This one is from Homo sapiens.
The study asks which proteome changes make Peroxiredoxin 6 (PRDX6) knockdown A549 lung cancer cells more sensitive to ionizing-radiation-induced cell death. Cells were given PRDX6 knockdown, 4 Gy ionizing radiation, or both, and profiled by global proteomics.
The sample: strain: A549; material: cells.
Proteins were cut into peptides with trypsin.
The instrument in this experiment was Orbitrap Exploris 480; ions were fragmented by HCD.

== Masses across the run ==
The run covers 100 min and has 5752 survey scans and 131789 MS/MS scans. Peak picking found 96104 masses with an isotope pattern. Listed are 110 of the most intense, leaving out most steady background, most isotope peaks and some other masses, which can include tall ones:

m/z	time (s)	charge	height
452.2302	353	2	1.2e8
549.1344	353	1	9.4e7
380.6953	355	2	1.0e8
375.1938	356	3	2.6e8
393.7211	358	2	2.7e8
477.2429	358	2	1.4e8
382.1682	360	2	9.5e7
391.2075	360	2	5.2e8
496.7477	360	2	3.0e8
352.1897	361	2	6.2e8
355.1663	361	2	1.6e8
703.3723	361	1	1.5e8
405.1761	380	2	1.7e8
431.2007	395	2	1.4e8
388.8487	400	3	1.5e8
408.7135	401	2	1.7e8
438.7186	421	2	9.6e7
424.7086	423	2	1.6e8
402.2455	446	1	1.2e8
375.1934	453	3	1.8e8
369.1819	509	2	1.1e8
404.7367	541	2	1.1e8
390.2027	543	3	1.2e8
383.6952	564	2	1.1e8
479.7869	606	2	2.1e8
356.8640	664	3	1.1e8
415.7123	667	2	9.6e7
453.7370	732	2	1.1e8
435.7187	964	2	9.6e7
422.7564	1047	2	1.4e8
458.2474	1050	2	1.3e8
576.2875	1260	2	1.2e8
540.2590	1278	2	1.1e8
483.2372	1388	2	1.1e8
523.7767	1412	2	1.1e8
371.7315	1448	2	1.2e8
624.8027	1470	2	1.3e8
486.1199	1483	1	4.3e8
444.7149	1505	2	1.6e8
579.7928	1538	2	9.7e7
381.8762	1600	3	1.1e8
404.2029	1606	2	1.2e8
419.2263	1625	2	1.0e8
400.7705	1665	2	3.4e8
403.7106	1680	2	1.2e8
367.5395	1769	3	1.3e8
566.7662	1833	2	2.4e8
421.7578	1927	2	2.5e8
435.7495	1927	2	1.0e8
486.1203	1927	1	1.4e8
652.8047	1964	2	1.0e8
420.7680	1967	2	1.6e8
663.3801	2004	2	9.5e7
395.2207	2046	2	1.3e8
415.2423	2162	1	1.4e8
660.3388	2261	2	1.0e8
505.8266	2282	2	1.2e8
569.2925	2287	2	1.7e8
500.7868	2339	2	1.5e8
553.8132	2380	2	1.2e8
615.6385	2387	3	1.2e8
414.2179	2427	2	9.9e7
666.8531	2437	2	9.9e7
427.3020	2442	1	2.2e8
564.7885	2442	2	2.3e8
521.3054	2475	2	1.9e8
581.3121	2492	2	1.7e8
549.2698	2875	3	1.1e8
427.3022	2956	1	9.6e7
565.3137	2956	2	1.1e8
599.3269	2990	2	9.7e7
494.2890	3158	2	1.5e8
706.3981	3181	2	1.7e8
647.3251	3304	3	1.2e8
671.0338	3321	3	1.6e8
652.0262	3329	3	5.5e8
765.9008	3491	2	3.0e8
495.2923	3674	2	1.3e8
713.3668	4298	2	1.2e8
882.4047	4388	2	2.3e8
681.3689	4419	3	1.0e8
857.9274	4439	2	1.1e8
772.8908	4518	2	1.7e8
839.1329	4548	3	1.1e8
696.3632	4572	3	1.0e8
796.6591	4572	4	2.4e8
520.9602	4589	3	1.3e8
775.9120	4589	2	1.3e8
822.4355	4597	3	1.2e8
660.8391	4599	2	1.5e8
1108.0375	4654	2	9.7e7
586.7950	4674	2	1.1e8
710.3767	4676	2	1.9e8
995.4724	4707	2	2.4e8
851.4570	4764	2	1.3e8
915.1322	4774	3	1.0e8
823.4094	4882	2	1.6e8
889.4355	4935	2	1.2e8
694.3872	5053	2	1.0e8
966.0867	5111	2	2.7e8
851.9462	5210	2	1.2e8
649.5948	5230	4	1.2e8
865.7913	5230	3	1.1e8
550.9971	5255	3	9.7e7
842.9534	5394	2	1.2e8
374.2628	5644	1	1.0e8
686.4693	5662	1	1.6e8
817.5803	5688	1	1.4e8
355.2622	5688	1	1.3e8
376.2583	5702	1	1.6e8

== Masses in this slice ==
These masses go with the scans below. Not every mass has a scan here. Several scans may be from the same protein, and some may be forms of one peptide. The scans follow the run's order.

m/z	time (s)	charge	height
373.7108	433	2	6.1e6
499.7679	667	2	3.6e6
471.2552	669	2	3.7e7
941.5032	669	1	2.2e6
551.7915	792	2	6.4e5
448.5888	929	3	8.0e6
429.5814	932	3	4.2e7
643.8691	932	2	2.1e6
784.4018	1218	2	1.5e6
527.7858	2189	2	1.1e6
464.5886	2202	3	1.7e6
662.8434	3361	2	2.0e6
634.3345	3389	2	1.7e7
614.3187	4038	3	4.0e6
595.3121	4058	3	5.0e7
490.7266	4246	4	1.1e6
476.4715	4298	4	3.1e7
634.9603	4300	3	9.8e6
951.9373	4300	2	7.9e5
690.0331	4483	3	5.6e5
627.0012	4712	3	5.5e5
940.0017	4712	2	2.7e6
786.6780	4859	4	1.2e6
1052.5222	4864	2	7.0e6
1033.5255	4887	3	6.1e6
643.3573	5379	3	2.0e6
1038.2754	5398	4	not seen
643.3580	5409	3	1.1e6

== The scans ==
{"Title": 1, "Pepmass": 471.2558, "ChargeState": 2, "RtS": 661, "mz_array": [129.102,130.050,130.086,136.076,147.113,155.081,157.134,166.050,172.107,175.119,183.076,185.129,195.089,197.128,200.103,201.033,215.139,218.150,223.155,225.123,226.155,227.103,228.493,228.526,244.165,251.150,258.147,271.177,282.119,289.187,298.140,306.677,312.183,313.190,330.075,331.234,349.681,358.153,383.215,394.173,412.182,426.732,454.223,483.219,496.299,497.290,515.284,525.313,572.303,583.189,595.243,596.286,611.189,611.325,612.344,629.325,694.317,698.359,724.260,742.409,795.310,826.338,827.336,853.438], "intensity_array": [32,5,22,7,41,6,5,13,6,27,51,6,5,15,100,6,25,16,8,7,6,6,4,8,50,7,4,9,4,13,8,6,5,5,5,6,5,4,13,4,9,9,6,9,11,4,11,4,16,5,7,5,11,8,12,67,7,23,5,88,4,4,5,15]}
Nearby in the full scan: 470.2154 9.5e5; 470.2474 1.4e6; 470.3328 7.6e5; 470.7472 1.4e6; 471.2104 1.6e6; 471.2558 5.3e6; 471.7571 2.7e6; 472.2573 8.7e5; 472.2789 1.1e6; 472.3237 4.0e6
First choice: AQLGGPEAAK (secure)
Protein: Heat shock protein beta-1 (HSPB1, P04792)
What each peak is:
m/z 129.10: y1-H2O
m/z 130.09: y1-NH3
m/z 147.11: y1
m/z 155.08: internal GP
m/z 172.11: a2
m/z 183.08: b2-NH3
m/z 200.10: b2
m/z 218.15: y2
m/z 227.10: internal PE
m/z 258.15: y5^2
m/z 271.18: y3-H2O
m/z 289.19: y3
m/z 298.14: internal PEA
m/z 313.19: b3
m/z 426.73: y9-H2O^2
m/z 515.28: y5
m/z 572.30: y6
m/z 629.33: y7
m/z 742.41: y8
m/z 853.44: y9-NH3

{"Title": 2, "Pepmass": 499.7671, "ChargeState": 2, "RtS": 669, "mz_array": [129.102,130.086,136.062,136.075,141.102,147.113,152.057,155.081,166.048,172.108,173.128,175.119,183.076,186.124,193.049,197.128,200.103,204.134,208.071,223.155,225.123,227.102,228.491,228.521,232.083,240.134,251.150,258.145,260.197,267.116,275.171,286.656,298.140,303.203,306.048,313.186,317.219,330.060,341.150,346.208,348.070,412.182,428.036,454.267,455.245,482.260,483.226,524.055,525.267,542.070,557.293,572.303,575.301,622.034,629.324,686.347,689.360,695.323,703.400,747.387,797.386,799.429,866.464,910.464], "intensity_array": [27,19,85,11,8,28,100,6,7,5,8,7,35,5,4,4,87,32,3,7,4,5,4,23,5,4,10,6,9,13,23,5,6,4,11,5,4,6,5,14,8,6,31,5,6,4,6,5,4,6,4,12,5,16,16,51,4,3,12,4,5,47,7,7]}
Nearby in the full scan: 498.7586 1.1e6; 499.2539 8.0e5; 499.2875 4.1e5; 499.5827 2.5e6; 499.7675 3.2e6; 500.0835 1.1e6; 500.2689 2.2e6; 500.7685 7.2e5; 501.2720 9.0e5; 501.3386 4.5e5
First choice: no confident match

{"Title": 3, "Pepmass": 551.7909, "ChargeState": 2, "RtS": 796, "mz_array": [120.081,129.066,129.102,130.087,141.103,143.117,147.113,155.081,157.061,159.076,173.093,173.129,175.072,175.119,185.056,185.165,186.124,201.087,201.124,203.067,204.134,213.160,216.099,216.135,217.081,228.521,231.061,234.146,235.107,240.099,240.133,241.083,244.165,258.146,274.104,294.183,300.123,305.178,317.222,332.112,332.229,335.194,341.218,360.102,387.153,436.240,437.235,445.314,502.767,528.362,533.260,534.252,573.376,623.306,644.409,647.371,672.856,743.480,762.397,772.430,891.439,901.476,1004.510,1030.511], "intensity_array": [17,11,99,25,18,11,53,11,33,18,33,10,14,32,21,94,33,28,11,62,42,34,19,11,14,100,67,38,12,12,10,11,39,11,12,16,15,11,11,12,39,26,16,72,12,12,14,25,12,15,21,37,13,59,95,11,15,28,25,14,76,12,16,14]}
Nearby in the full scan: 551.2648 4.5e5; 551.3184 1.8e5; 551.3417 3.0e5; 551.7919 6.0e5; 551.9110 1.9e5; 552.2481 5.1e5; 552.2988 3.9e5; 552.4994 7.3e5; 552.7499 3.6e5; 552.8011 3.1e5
First choice: DDEVAQLK[Carbamidomethyl]K (favoured)
Protein: L-lactate dehydrogenase B chain (LDHB, P07195), if the peptide is right
What each peak is:
m/z 129.10: y1-H2O
m/z 130.09: y1-NH3
m/z 147.11: y1
m/z 203.07: a2
m/z 231.06: b2
m/z 332.11: a3
m/z 332.23: y2
m/z 360.10: b3
m/z 445.31: y3
m/z 573.38: y4
m/z 644.41: y5
m/z 743.48: y6

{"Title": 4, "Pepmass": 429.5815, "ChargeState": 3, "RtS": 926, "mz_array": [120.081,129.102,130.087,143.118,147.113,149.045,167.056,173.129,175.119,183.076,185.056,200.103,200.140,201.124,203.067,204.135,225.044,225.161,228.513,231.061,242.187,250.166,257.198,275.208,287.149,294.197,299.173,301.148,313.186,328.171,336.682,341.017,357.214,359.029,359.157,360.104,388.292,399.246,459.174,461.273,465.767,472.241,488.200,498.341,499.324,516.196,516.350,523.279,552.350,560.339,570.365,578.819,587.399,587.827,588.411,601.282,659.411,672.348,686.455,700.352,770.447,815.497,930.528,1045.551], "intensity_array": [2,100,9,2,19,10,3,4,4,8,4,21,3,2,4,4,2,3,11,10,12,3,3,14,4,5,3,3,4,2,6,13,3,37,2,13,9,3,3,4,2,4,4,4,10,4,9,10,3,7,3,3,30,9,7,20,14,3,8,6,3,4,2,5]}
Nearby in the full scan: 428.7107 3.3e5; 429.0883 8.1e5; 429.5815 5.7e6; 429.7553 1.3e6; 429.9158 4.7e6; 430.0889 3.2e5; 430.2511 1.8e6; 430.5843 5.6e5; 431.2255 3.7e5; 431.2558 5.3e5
First choice: LKDDEVAQLKK (secure)
Protein: L-lactate dehydrogenase B chain (LDHB, P07195)
What each peak is:
m/z 129.10: y1-H2O
m/z 130.09: y1-NH3
m/z 147.11: y1
m/z 225.16: b2-NH3
m/z 242.19: b2
m/z 250.17: y4-NH3^2
m/z 257.20: y2-H2O
m/z 275.21: y2
m/z 294.20: y5^2
m/z 301.15: b5^2
m/z 313.19: internal AQL
m/z 357.21: b3
m/z 359.16: internal KDD
m/z 360.10: internal DDE
m/z 388.29: y3
m/z 399.25: y7-H2O^2
m/z 459.17: internal DDEV
m/z 465.77: y8^2
m/z 472.24: b4
m/z 488.20: internal KDDE
m/z 498.34: y4-H2O
m/z 499.32: y4-NH3
m/z 516.35: y4
m/z 523.28: y9^2
m/z 570.37: y5-NH3
m/z 578.82: y10-NH3^2
m/z 601.28: b5
m/z 686.46: y6
m/z 700.35: b6
m/z 815.50: y7
m/z 930.53: y8
m/z 1045.55: y9
Probable second peptide in the scan: AQVVSNLK (2+, m/z 429.75): b2 200.10, b3 299.17, y4 461.27, y5 560.34, y6 659.41

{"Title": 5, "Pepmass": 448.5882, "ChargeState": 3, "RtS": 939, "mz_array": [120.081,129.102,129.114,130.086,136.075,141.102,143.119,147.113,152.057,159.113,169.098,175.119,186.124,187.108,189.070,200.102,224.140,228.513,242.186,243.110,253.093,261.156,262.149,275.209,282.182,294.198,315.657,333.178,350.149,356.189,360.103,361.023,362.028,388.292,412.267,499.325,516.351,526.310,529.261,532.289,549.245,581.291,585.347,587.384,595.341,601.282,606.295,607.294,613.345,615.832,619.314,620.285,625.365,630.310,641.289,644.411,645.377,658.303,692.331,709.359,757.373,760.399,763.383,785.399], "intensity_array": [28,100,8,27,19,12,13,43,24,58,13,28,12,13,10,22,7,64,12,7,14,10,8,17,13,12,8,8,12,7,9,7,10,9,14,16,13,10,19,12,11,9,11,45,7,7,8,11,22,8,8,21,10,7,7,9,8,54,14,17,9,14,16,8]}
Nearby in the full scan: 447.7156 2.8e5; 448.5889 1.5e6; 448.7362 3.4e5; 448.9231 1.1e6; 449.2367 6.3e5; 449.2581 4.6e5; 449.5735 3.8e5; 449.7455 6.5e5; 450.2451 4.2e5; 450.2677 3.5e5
First choice: LKD[Carbamidomethyl]DEVAQLKK (outside chance); or LKDD[Carbamidomethyl]EVAQLKK (outside chance); or LK[Carbamidomethyl]DDEVAQLKK (outside chance); or [Carbamidomethyl]-LKDDEVAQLKK (outside chance)
Protein: L-lactate dehydrogenase B chain (LDHB, P07195), if the peptide is right
What each peak is (top candidate):
m/z 129.10: y1-H2O
m/z 130.09: y1-NH3
m/z 147.11: y1
m/z 242.19: b2
m/z 275.21: y2
m/z 294.20: y5^2
m/z 388.29: y3
m/z 499.33: y4-NH3
m/z 516.35: y4
m/z 529.26: b4
m/z 587.38: y5
m/z 615.83: y10^2
m/z 630.31: a5
m/z 658.30: b5
m/z 757.37: b6

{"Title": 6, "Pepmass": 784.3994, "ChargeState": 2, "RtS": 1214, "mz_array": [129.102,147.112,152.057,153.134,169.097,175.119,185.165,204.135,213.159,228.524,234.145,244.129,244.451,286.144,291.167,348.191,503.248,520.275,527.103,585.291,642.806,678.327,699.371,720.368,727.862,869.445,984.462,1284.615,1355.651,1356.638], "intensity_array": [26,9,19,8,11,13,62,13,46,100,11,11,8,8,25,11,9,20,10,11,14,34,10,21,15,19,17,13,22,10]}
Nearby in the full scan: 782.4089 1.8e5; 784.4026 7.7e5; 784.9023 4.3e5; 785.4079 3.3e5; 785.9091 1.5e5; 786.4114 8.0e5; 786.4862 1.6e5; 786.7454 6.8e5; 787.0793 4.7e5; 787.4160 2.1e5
First choice: IVADK[Carbamidomethyl]DYSVTANSK (favoured)
Protein: L-lactate dehydrogenase B chain (LDHB, P07195), if the peptide is right
What each peak is:
m/z 129.10: y1-H2O
m/z 147.11: y1
m/z 185.17: a2
m/z 213.16: b2
m/z 234.15: y2
m/z 348.19: y3
m/z 503.25: y5-NH3
m/z 520.28: y5
m/z 585.29: y10^2
m/z 642.81: y11^2
m/z 678.33: y12^2
m/z 699.37: b6
m/z 727.86: y13^2
m/z 869.45: y8
m/z 984.46: y9
m/z 1284.62: y11
m/z 1355.65: y12

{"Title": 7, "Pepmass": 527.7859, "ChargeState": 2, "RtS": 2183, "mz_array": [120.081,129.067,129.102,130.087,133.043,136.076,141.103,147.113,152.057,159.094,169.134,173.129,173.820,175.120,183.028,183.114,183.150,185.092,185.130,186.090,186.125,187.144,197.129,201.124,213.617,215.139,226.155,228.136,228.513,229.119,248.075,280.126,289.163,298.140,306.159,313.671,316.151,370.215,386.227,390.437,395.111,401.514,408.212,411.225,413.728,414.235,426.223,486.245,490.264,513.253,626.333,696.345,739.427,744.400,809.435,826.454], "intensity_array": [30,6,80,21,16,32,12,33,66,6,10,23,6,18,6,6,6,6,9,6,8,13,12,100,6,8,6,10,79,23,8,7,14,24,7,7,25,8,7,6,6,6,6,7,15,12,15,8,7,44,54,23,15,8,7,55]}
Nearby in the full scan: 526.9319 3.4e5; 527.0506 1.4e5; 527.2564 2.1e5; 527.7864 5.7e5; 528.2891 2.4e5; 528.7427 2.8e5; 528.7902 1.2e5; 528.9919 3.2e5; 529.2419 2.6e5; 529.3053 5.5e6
First choice: DLSLLSHGGR (secure)
Protein: Quinone oxidoreductase (CRYZ, Q08257)
What each peak is:
m/z 175.12: y1
m/z 201.12: a2
m/z 229.12: b2
m/z 289.16: y3
m/z 298.14: b3-H2O
m/z 313.67: y6^2
m/z 316.15: b3
m/z 370.22: y7^2
m/z 408.21: y4-H2O
m/z 411.23: b4-H2O
m/z 413.73: y8^2
m/z 426.22: y4
m/z 513.25: y5
m/z 626.33: y6
m/z 739.43: y7
m/z 809.44: y8-NH3
m/z 826.45: y8

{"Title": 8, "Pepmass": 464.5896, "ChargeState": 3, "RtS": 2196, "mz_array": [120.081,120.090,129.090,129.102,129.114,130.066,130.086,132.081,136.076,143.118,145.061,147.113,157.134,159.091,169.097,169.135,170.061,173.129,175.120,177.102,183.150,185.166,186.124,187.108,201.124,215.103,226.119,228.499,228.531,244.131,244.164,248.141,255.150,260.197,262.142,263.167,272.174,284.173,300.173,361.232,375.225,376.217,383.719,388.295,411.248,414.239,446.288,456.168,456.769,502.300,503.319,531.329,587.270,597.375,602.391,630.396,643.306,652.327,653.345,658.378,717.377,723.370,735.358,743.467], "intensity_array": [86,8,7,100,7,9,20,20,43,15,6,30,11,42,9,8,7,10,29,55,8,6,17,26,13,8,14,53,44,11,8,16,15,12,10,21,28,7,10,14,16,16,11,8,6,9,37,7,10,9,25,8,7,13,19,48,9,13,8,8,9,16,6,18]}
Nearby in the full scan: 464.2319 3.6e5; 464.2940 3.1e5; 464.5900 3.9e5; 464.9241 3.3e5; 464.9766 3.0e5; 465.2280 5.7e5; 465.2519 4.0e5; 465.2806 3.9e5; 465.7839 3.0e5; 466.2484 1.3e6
First choice: GKEVDNFVDKLK (secure)
Protein: Coatomer subunit delta (ARCN1, P48444)
What each peak is:
m/z 120.08: F immonium
m/z 129.10: y1-H2O
m/z 130.09: y1-NH3
m/z 147.11: y1
m/z 169.10: b2-NH3
m/z 186.12: b2
m/z 260.20: y2
m/z 388.30: y3
m/z 414.24: b4
m/z 503.32: y4
m/z 602.39: y5
m/z 643.31: b6

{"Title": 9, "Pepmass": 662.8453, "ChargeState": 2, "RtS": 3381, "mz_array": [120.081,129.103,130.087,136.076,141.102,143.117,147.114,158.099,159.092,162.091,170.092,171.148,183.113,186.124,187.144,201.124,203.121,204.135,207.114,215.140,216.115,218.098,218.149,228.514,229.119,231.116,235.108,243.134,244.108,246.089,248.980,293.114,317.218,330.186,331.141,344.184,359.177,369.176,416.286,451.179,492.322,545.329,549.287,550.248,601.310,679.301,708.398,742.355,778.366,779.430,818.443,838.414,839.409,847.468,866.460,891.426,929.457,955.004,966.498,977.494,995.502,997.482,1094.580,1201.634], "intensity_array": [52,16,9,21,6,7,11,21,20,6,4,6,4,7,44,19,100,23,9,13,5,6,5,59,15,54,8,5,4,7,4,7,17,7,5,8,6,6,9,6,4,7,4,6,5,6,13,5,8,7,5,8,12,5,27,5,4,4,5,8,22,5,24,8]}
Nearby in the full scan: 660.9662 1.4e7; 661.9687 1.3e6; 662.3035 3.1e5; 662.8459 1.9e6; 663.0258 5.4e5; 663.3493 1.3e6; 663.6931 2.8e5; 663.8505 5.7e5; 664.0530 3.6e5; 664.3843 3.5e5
First choice: unidentified

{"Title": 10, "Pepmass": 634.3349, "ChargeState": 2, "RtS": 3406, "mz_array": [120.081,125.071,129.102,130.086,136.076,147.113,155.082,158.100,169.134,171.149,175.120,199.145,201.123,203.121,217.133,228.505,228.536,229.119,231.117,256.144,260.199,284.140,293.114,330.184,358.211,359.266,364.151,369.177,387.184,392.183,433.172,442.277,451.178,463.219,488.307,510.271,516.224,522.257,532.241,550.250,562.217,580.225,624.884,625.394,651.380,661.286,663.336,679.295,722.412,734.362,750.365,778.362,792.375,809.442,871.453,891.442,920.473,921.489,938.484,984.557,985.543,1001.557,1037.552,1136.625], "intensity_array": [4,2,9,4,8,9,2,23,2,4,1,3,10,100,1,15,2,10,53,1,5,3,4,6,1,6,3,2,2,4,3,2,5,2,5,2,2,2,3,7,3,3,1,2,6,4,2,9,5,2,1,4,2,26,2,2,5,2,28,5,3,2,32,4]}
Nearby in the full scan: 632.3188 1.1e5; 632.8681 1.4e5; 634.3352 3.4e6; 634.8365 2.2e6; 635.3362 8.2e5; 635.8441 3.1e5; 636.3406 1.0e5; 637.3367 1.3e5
First choice: MVVESAYEVIK (secure)
Protein: L-lactate dehydrogenase B chain (LDHB, P07195)
What each peak is:
m/z 129.10: y1-H2O
m/z 130.09: y1-NH3
m/z 136.08: Y immonium
m/z 147.11: y1
m/z 171.15: internal VV-CO
m/z 199.15: internal VV
m/z 201.12: internal VE-CO
m/z 203.12: a2
m/z 229.12: internal VE
m/z 231.12: b2
m/z 260.20: y2
m/z 293.11: internal YE
m/z 330.18: b3
m/z 359.27: y3
m/z 364.15: internal AYE
m/z 392.18: internal YEV
m/z 463.22: internal AYEV
m/z 488.31: y4
m/z 510.27: y9-H2O^2
m/z 651.38: y5
m/z 722.41: y6
m/z 809.44: y7
m/z 920.47: y8-H2O
m/z 938.48: y8
m/z 1037.55: y9
m/z 1136.63: y10

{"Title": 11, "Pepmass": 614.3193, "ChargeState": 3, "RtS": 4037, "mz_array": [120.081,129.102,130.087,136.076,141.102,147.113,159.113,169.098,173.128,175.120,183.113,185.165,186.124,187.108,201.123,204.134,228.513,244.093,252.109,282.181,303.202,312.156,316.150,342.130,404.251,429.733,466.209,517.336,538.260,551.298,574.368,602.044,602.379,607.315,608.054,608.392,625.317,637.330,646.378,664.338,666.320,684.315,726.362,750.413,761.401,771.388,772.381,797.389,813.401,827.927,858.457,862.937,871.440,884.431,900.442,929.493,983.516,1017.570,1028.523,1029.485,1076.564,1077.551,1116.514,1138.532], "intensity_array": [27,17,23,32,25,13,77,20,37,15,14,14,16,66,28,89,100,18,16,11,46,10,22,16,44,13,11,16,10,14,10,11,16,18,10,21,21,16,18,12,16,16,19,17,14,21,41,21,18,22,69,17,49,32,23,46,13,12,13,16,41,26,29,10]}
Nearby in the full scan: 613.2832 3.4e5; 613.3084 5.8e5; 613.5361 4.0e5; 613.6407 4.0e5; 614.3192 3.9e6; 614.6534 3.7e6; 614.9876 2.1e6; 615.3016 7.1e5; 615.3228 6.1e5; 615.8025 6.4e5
First choice: no reliable match

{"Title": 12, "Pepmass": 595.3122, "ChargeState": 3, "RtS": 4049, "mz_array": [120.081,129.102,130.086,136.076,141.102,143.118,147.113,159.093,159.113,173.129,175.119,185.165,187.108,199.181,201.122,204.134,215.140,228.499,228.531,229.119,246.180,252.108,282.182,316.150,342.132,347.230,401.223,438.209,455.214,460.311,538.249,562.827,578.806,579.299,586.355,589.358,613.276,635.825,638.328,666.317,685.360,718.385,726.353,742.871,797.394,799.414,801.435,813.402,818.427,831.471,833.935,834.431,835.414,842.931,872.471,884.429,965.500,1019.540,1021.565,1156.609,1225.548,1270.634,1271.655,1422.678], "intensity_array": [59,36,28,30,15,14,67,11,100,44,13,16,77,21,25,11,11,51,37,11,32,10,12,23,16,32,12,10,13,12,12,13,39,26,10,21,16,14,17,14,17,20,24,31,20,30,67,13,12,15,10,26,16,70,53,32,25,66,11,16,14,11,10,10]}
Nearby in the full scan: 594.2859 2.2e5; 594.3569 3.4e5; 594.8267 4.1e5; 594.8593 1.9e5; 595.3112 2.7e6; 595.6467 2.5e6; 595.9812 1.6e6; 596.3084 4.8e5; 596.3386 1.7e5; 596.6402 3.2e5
First choice: VSLDVNHFAPDELTVK (secure)
Protein: Heat shock protein beta-1 (HSPB1, P04792)
What each peak is:
m/z 120.08: F immonium
m/z 129.10: y1-H2O
m/z 130.09: y1-NH3
m/z 147.11: y1
m/z 159.11: a2
m/z 173.13: internal SL-CO
m/z 187.11: b2
m/z 201.12: internal SL
m/z 215.14: internal LT
m/z 229.12: internal LD
m/z 246.18: y2
m/z 252.11: internal NH
m/z 282.18: b3-H2O
m/z 316.15: internal SLD
m/z 342.13: internal PDE
m/z 347.23: y3
m/z 401.22: y7^2
m/z 455.21: internal PDEL
m/z 460.31: y4
m/z 578.81: y10^2
m/z 589.36: y5
m/z 635.83: y11^2
m/z 685.36: y12^2
m/z 742.87: y13^2
m/z 799.41: y14^2
m/z 801.44: y7
m/z 833.94: y15-H2O^2
m/z 842.93: y15^2
m/z 872.47: y8
m/z 1019.54: y9
m/z 1156.61: y10
m/z 1270.63: y11

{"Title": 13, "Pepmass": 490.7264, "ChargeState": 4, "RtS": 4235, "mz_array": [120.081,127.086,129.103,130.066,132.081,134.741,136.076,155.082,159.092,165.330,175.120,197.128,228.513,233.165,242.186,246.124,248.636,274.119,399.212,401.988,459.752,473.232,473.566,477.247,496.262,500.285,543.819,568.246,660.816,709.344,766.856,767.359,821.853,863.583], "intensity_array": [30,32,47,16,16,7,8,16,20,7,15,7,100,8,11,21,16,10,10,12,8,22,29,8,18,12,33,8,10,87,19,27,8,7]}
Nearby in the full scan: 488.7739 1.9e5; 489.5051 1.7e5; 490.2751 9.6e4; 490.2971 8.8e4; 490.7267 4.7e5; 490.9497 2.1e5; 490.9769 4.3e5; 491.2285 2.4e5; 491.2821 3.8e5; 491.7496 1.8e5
First choice: GPSWDPFRD[Carbamidomethyl]WYPHSR (favoured)
Protein: Heat shock protein beta-1 (HSPB1, P04792), if the peptide is right
What each peak is:
m/z 120.08: F immonium
m/z 127.09: a2
m/z 136.08: Y immonium
m/z 155.08: b2
m/z 159.09: W immonium
m/z 175.12: y1
m/z 246.12: internal SW-CO
m/z 248.64: y4^2
m/z 274.12: internal SW
m/z 399.21: y3
m/z 473.23: y10^3
m/z 473.57: y10^3+i
m/z 496.26: y4
m/z 660.82: y9^2
m/z 709.34: y10^2
m/z 766.86: y11^2
m/z 767.36: y11^2+i

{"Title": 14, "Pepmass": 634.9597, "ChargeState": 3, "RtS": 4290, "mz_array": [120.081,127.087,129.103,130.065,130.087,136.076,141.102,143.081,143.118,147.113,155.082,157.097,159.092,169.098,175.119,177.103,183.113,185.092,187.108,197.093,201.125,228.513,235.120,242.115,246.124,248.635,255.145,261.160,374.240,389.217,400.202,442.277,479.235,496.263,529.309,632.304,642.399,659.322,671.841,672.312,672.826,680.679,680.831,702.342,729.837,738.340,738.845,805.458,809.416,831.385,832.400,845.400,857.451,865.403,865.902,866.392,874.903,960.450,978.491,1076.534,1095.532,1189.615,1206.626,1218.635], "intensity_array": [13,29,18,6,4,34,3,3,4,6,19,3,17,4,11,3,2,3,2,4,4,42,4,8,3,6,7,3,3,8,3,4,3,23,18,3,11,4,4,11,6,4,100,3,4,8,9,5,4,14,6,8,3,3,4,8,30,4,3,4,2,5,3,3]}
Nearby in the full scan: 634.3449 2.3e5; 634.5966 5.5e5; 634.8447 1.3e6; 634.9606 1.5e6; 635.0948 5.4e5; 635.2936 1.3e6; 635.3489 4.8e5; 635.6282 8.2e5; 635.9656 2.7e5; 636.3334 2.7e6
First choice: GPSWDPFRDWYPHSR (secure)
Protein: Heat shock protein beta-1 (HSPB1, P04792)
What each peak is:
m/z 120.08: F immonium
m/z 127.09: a2
m/z 136.08: Y immonium
m/z 155.08: b2
m/z 157.10: internal PS-CO
m/z 159.09: W immonium
m/z 175.12: y1
m/z 185.09: internal PS
m/z 235.12: internal PH
m/z 242.12: b3
m/z 248.64: y4^2
m/z 479.24: y4-NH3
m/z 496.26: y4
m/z 632.30: y9^2
m/z 659.32: y5
m/z 672.31: y10-NH3^2
m/z 680.83: y10^2
m/z 729.84: y11-NH3^2
m/z 738.34: y11^2
m/z 738.85: y11^2+i
m/z 831.39: y12^2
m/z 845.40: y6
m/z 865.40: internal PFRDWY
m/z 865.90: y13-H2O^2
m/z 866.39: y13-NH3^2
m/z 874.90: y13^2

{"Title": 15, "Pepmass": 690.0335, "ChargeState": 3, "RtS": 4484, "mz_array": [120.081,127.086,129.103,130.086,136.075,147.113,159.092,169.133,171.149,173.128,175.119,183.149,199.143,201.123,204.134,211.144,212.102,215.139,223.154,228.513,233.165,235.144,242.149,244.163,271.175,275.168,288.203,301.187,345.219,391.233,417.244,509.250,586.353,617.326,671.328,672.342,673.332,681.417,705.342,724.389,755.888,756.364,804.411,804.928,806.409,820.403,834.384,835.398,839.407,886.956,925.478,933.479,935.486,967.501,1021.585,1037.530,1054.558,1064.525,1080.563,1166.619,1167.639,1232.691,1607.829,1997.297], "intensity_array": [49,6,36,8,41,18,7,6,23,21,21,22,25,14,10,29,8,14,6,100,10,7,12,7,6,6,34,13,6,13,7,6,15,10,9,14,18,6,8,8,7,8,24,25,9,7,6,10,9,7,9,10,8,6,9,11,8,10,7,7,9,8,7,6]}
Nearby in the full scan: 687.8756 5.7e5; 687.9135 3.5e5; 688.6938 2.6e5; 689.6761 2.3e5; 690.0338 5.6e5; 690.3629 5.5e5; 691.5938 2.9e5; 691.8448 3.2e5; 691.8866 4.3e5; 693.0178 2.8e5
First choice: VVVYPSNQTLKDYLSWR (secure)
Protein: Probable tRNA(His) guanylyltransferase (THG1L, Q9NWX6)
What each peak is:
m/z 136.08: Y immonium
m/z 159.09: W immonium
m/z 171.15: a2
m/z 175.12: y1
m/z 199.14: b2
m/z 724.39: y5
m/z 755.89: y12^2
m/z 804.41: y13^2
m/z 839.41: y6
m/z 935.49: y15^2
m/z 967.50: y7
m/z 1080.56: y8
m/z 1607.83: y13

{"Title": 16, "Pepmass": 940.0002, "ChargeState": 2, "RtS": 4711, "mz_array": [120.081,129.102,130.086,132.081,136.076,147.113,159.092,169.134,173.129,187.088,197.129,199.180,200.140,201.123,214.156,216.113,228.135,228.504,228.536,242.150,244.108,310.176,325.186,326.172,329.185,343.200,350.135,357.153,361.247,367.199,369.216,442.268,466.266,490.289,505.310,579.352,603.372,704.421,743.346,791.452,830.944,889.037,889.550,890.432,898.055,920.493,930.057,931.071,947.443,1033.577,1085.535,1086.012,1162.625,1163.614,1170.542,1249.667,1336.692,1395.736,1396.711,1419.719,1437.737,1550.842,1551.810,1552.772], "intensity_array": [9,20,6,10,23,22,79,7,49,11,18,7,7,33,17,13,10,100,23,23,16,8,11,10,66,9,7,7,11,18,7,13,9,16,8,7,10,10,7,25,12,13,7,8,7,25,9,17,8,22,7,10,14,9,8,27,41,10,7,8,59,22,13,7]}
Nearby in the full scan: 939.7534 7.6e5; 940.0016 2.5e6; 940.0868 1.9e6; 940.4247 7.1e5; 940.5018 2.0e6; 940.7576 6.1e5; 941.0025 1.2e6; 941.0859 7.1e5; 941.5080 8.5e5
First choice: TVQLTSSELESTLETLK (secure)
Protein: Leucine-rich PPR motif-containing protein, mitochondrial (LRPPRC, P42704)
What each peak is:
m/z 129.10: y1-H2O
m/z 130.09: y1-NH3
m/z 147.11: y1
m/z 173.13: a2
m/z 200.14: internal VQ-CO
m/z 201.12: b2
m/z 214.16: internal QL-CO
m/z 228.14: internal VQ
m/z 242.15: internal QL
m/z 325.19: internal QLT-H2O
m/z 329.19: b3
m/z 343.20: internal QLT
m/z 361.25: y3
m/z 442.27: b4
m/z 490.29: y4
m/z 603.37: y5
m/z 704.42: y6
m/z 791.45: y7
m/z 830.94: y15-H2O^2
m/z 920.49: y8
m/z 1033.58: y9
m/z 1162.63: y10
m/z 1249.67: y11
m/z 1336.69: y12
m/z 1419.72: y13-H2O
m/z 1437.74: y13
m/z 1550.84: y14

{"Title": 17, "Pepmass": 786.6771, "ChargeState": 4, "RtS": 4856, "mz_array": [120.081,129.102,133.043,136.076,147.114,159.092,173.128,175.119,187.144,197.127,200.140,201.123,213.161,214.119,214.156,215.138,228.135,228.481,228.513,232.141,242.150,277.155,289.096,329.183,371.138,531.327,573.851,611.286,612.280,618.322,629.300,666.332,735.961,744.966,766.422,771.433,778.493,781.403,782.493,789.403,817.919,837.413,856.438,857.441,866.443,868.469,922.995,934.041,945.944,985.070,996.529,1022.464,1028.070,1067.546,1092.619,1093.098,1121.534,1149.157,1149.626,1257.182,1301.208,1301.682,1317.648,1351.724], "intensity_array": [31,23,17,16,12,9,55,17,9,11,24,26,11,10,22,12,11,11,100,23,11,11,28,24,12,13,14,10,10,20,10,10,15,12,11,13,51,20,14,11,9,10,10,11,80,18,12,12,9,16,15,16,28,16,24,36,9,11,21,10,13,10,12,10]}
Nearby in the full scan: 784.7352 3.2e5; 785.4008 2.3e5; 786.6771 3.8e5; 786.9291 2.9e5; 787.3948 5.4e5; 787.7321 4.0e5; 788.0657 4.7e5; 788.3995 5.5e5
First choice: TVQLTSSELESTLETLKAENQPIRDVLK picked at isotope +1 (favoured)
Protein: Leucine-rich PPR motif-containing protein, mitochondrial (LRPPRC, P42704), if the peptide is right
What each peak is:
m/z 129.10: y1-H2O
m/z 147.11: y1
m/z 173.13: a2
m/z 201.12: b2
m/z 329.18: b3
m/z 766.42: y20^3
m/z 934.04: y16^2
m/z 1028.07: y18^2
m/z 1092.62: y19^2
m/z 1149.16: y20^2
m/z 1257.18: y22^2

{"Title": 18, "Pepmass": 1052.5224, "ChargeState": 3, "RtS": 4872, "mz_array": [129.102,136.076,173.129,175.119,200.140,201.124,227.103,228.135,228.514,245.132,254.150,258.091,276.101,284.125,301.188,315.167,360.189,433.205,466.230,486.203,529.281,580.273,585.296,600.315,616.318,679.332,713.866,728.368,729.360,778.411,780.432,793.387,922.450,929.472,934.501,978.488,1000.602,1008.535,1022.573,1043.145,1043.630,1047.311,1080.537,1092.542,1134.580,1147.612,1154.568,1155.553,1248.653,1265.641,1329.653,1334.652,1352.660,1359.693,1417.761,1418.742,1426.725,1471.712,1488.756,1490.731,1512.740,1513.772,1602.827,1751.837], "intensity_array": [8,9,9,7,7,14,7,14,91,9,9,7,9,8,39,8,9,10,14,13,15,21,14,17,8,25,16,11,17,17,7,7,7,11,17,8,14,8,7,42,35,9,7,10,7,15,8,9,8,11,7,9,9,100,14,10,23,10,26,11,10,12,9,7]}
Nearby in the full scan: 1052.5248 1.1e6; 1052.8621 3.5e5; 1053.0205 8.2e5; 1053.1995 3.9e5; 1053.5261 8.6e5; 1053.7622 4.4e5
First choice: no confident match

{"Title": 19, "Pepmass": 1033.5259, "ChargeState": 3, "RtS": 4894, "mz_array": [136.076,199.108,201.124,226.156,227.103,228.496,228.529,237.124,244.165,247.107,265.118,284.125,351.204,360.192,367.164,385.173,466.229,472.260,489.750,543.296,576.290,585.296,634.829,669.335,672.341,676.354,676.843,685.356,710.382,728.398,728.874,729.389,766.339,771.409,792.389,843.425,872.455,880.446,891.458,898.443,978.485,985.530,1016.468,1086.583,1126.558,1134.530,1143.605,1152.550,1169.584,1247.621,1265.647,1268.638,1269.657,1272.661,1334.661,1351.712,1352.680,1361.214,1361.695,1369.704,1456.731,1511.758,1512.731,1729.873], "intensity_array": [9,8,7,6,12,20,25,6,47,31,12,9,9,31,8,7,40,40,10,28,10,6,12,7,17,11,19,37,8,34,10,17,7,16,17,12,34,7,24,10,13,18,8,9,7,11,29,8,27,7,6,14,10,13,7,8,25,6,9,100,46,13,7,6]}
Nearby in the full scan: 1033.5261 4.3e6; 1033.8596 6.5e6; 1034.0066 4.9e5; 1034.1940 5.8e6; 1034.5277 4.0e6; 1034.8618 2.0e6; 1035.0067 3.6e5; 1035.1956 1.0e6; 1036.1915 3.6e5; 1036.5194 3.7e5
First choice: YTLPPGVDPTQVSSSLSPEGTLTVEAPMPK (secure)
Protein: Heat shock protein beta-1 (HSPB1, P04792)
What each peak is:
m/z 136.08: Y immonium
m/z 199.11: internal PT
m/z 201.12: internal SL
m/z 226.16: y2-H2O
m/z 227.10: internal PE
m/z 237.12: a2
m/z 244.17: y2
m/z 247.11: b2-H2O
m/z 265.12: b2
m/z 284.13: internal PEG
m/z 351.20: internal PPGV
m/z 360.19: b3-H2O
m/z 385.17: internal PEGT
m/z 466.23: internal PPGVD
m/z 472.26: y4
m/z 543.30: y5
m/z 672.34: y6
m/z 676.35: y13-H2O^2
m/z 676.84: y13-NH3^2
m/z 685.36: y13^2
m/z 710.38: b7-H2O
m/z 728.40: b7
m/z 728.87: y14^2
m/z 771.41: y7
m/z 843.43: b8
m/z 872.46: y8
m/z 985.53: y9
m/z 1086.58: y10
m/z 1143.61: y11
m/z 1152.55: b11-NH3
m/z 1169.58: b11
m/z 1268.64: b12
m/z 1272.66: y12
m/z 1351.71: y13-H2O
m/z 1352.68: y13-NH3
m/z 1369.70: y13
m/z 1456.73: y14
m/z 1511.76: b15-H2O
m/z 1512.73: b15-NH3
m/z 1729.87: b17

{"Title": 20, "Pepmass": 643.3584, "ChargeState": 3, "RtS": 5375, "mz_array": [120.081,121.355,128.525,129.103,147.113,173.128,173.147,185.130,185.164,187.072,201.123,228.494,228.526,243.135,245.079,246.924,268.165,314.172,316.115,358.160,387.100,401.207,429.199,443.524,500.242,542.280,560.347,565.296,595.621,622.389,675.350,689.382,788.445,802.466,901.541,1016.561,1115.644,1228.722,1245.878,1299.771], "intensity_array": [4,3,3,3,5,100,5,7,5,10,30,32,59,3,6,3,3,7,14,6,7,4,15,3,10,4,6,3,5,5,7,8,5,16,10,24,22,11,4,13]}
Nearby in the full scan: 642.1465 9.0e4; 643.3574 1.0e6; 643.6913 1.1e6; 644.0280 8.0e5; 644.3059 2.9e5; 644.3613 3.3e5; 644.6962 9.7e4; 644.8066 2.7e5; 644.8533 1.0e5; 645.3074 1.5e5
First choice: SLADELALVDVLEDK[Carbamidomethyl]LK (uncertain); or SLADELALVDVLED[Carbamidomethyl]KLK (outside chance)
Protein: L-lactate dehydrogenase B chain (LDHB, P07195), if the peptide is right
What each peak is (top candidate):
m/z 129.10: y1-H2O
m/z 147.11: y1
m/z 173.13: a2
m/z 185.13: internal LA
m/z 187.07: internal AD
m/z 201.12: b2
m/z 243.14: internal EL
m/z 245.08: internal DE
m/z 314.17: internal ELA
m/z 316.12: internal ADE
m/z 358.16: internal DEL
m/z 429.20: internal LADE
m/z 560.35: y4
m/z 689.38: y5
m/z 802.47: y6
m/z 901.54: y7
m/z 1016.56: y8
m/z 1115.64: y9
m/z 1228.72: y10
m/z 1299.77: y11

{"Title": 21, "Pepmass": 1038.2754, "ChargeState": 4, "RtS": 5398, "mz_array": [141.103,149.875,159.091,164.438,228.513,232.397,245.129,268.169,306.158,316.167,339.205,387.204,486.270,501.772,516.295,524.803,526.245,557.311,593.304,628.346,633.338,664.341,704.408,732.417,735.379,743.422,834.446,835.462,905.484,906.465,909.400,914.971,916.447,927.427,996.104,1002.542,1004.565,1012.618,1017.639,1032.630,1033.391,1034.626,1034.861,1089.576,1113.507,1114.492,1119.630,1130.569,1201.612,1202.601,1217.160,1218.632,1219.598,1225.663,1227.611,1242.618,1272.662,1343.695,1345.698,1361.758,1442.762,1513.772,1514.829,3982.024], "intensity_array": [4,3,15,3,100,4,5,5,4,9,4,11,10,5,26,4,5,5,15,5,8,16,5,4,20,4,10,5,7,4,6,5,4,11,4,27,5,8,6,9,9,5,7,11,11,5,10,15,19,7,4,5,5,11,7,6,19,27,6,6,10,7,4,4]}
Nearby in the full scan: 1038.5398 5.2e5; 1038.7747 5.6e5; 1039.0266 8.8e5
First choice: [Carbamidomethyl]-LPEEWSQWLGGSSWPGYVRPLPPAAIESPAVAAPAYSR (outside chance)
Protein: Heat shock protein beta-1 (HSPB1, P04792), if the peptide is right
What each peak is:
m/z 159.09: W immonium
m/z 245.13: y2-NH3
m/z 268.17: b2
m/z 339.21: internal PAVA
m/z 501.77: y10^2
m/z 516.30: internal YVRP
m/z 526.25: b4
m/z 593.30: y5
m/z 664.34: y6
m/z 735.38: y7
m/z 834.45: y8
m/z 905.48: y9
m/z 909.40: b7-H2O
m/z 927.43: b7
m/z 1002.54: y10
m/z 1089.58: y11
m/z 1113.51: b8
m/z 1217.16: y24-NH3^2
m/z 1218.63: y12
m/z 1225.66: y24^2

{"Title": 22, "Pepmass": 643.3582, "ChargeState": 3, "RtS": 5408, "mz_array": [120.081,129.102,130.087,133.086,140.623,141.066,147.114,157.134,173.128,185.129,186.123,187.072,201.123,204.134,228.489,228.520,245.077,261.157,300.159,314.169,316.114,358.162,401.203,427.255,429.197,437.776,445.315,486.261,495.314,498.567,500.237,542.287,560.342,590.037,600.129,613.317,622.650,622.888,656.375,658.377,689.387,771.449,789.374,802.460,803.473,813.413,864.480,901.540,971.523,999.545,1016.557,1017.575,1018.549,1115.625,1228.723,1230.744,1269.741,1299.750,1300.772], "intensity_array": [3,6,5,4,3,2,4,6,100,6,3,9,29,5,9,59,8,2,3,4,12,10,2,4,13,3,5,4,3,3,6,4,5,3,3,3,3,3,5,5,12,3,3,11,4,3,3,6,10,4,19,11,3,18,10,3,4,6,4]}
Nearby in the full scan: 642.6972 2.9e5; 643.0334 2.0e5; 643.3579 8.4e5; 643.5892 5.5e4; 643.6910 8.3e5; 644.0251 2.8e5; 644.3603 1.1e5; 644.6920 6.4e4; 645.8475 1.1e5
First choice: SLADELALVDVLEDK[Carbamidomethyl]LK (favoured)
Protein: L-lactate dehydrogenase B chain (LDHB, P07195), if the peptide is right
What each peak is:
m/z 129.10: y1-H2O
m/z 130.09: y1-NH3
m/z 147.11: y1
m/z 157.13: internal LA-CO
m/z 173.13: a2
m/z 185.13: internal LA
m/z 187.07: internal AD
m/z 201.12: b2
m/z 245.08: internal DE
m/z 300.16: internal LAD
m/z 316.11: internal ADE
m/z 358.16: internal DEL
m/z 427.26: internal ELAL
m/z 429.20: internal LADE
m/z 445.32: y3
m/z 560.34: y4
m/z 689.39: y5
m/z 771.45: y13^2
m/z 802.46: y6
m/z 864.48: y15^2
m/z 901.54: y7
m/z 999.55: y8-NH3
m/z 1016.56: y8
m/z 1115.63: y9
m/z 1228.72: y10
m/z 1299.75: y11

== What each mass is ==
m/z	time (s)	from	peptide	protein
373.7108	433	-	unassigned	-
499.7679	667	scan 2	unassigned	-
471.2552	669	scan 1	AQLGGPEAAK	HSPB1
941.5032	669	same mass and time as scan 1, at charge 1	AQLGGPEAAK	HSPB1
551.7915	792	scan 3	DDEVAQLK[Carbamidomethyl]K (uncertain)	LDHB, if the peptide is right
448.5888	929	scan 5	LKD[Carbamidomethyl]DEVAQLKK (only a guess)	LDHB, if the peptide is right
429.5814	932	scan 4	LKDDEVAQLKK	LDHB
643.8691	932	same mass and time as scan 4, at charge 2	LKDDEVAQLKK	LDHB
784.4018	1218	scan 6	IVADK[Carbamidomethyl]DYSVTANSK (uncertain)	LDHB, if the peptide is right
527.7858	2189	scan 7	DLSLLSHGGR	CRYZ
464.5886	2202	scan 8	GKEVDNFVDKLK	ARCN1
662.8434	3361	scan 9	unassigned	-
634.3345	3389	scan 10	MVVESAYEVIK	LDHB
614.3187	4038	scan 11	unassigned	-
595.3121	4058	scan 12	VSLDVNHFAPDELTVK	HSPB1
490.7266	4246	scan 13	GPSWDPFRD[Carbamidomethyl]WYPHSR (uncertain)	HSPB1, if the peptide is right
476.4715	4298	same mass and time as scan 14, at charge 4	GPSWDPFRDWYPHSR	HSPB1
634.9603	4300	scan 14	GPSWDPFRDWYPHSR	HSPB1
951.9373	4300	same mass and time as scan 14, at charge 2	GPSWDPFRDWYPHSR	HSPB1
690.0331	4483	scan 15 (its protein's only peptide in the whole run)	VVVYPSNQTLKDYLSWR	THG1L (rests on one peptide)
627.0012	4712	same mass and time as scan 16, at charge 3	TVQLTSSELESTLETLK	LRPPRC
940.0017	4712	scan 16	TVQLTSSELESTLETLK	LRPPRC
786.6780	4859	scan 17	TVQLTSSELESTLETLKAENQPIRDVLK picked at isotope +1 (uncertain)	LRPPRC, if the peptide is right
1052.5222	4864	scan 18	unassigned	-
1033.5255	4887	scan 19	YTLPPGVDPTQVSSSLSPEGTLTVEAPMPK	HSPB1
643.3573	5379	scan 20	SLADELALVDVLEDK[Carbamidomethyl]LK (uncertain)	LDHB, if the peptide is right
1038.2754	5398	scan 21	[Carbamidomethyl]-LPEEWSQWLGGSSWPGYVRPLPPAAIESPAVAAPAYSR (only a guess)	HSPB1, if the peptide is right
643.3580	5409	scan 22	SLADELALVDVLEDK[Carbamidomethyl]LK (uncertain)	LDHB, if the peptide is right

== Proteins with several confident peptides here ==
- Scans 1, 12, 14 and 19: 4 peptides of Heat shock protein beta-1 (HSPB1, P04792). These scans cover residues 13-27, 97-112, 142-171 and 189-198 of its 205 residues. Scans 13 and 21 may belong here too.
- Scans 4 and 10: 2 peptides of L-lactate dehydrogenase B chain (LDHB, P07195). These scans cover residues 234-244 and 309-319 of its 334 residues. Scans 3, 5, 6, 20 and 22 may belong here too.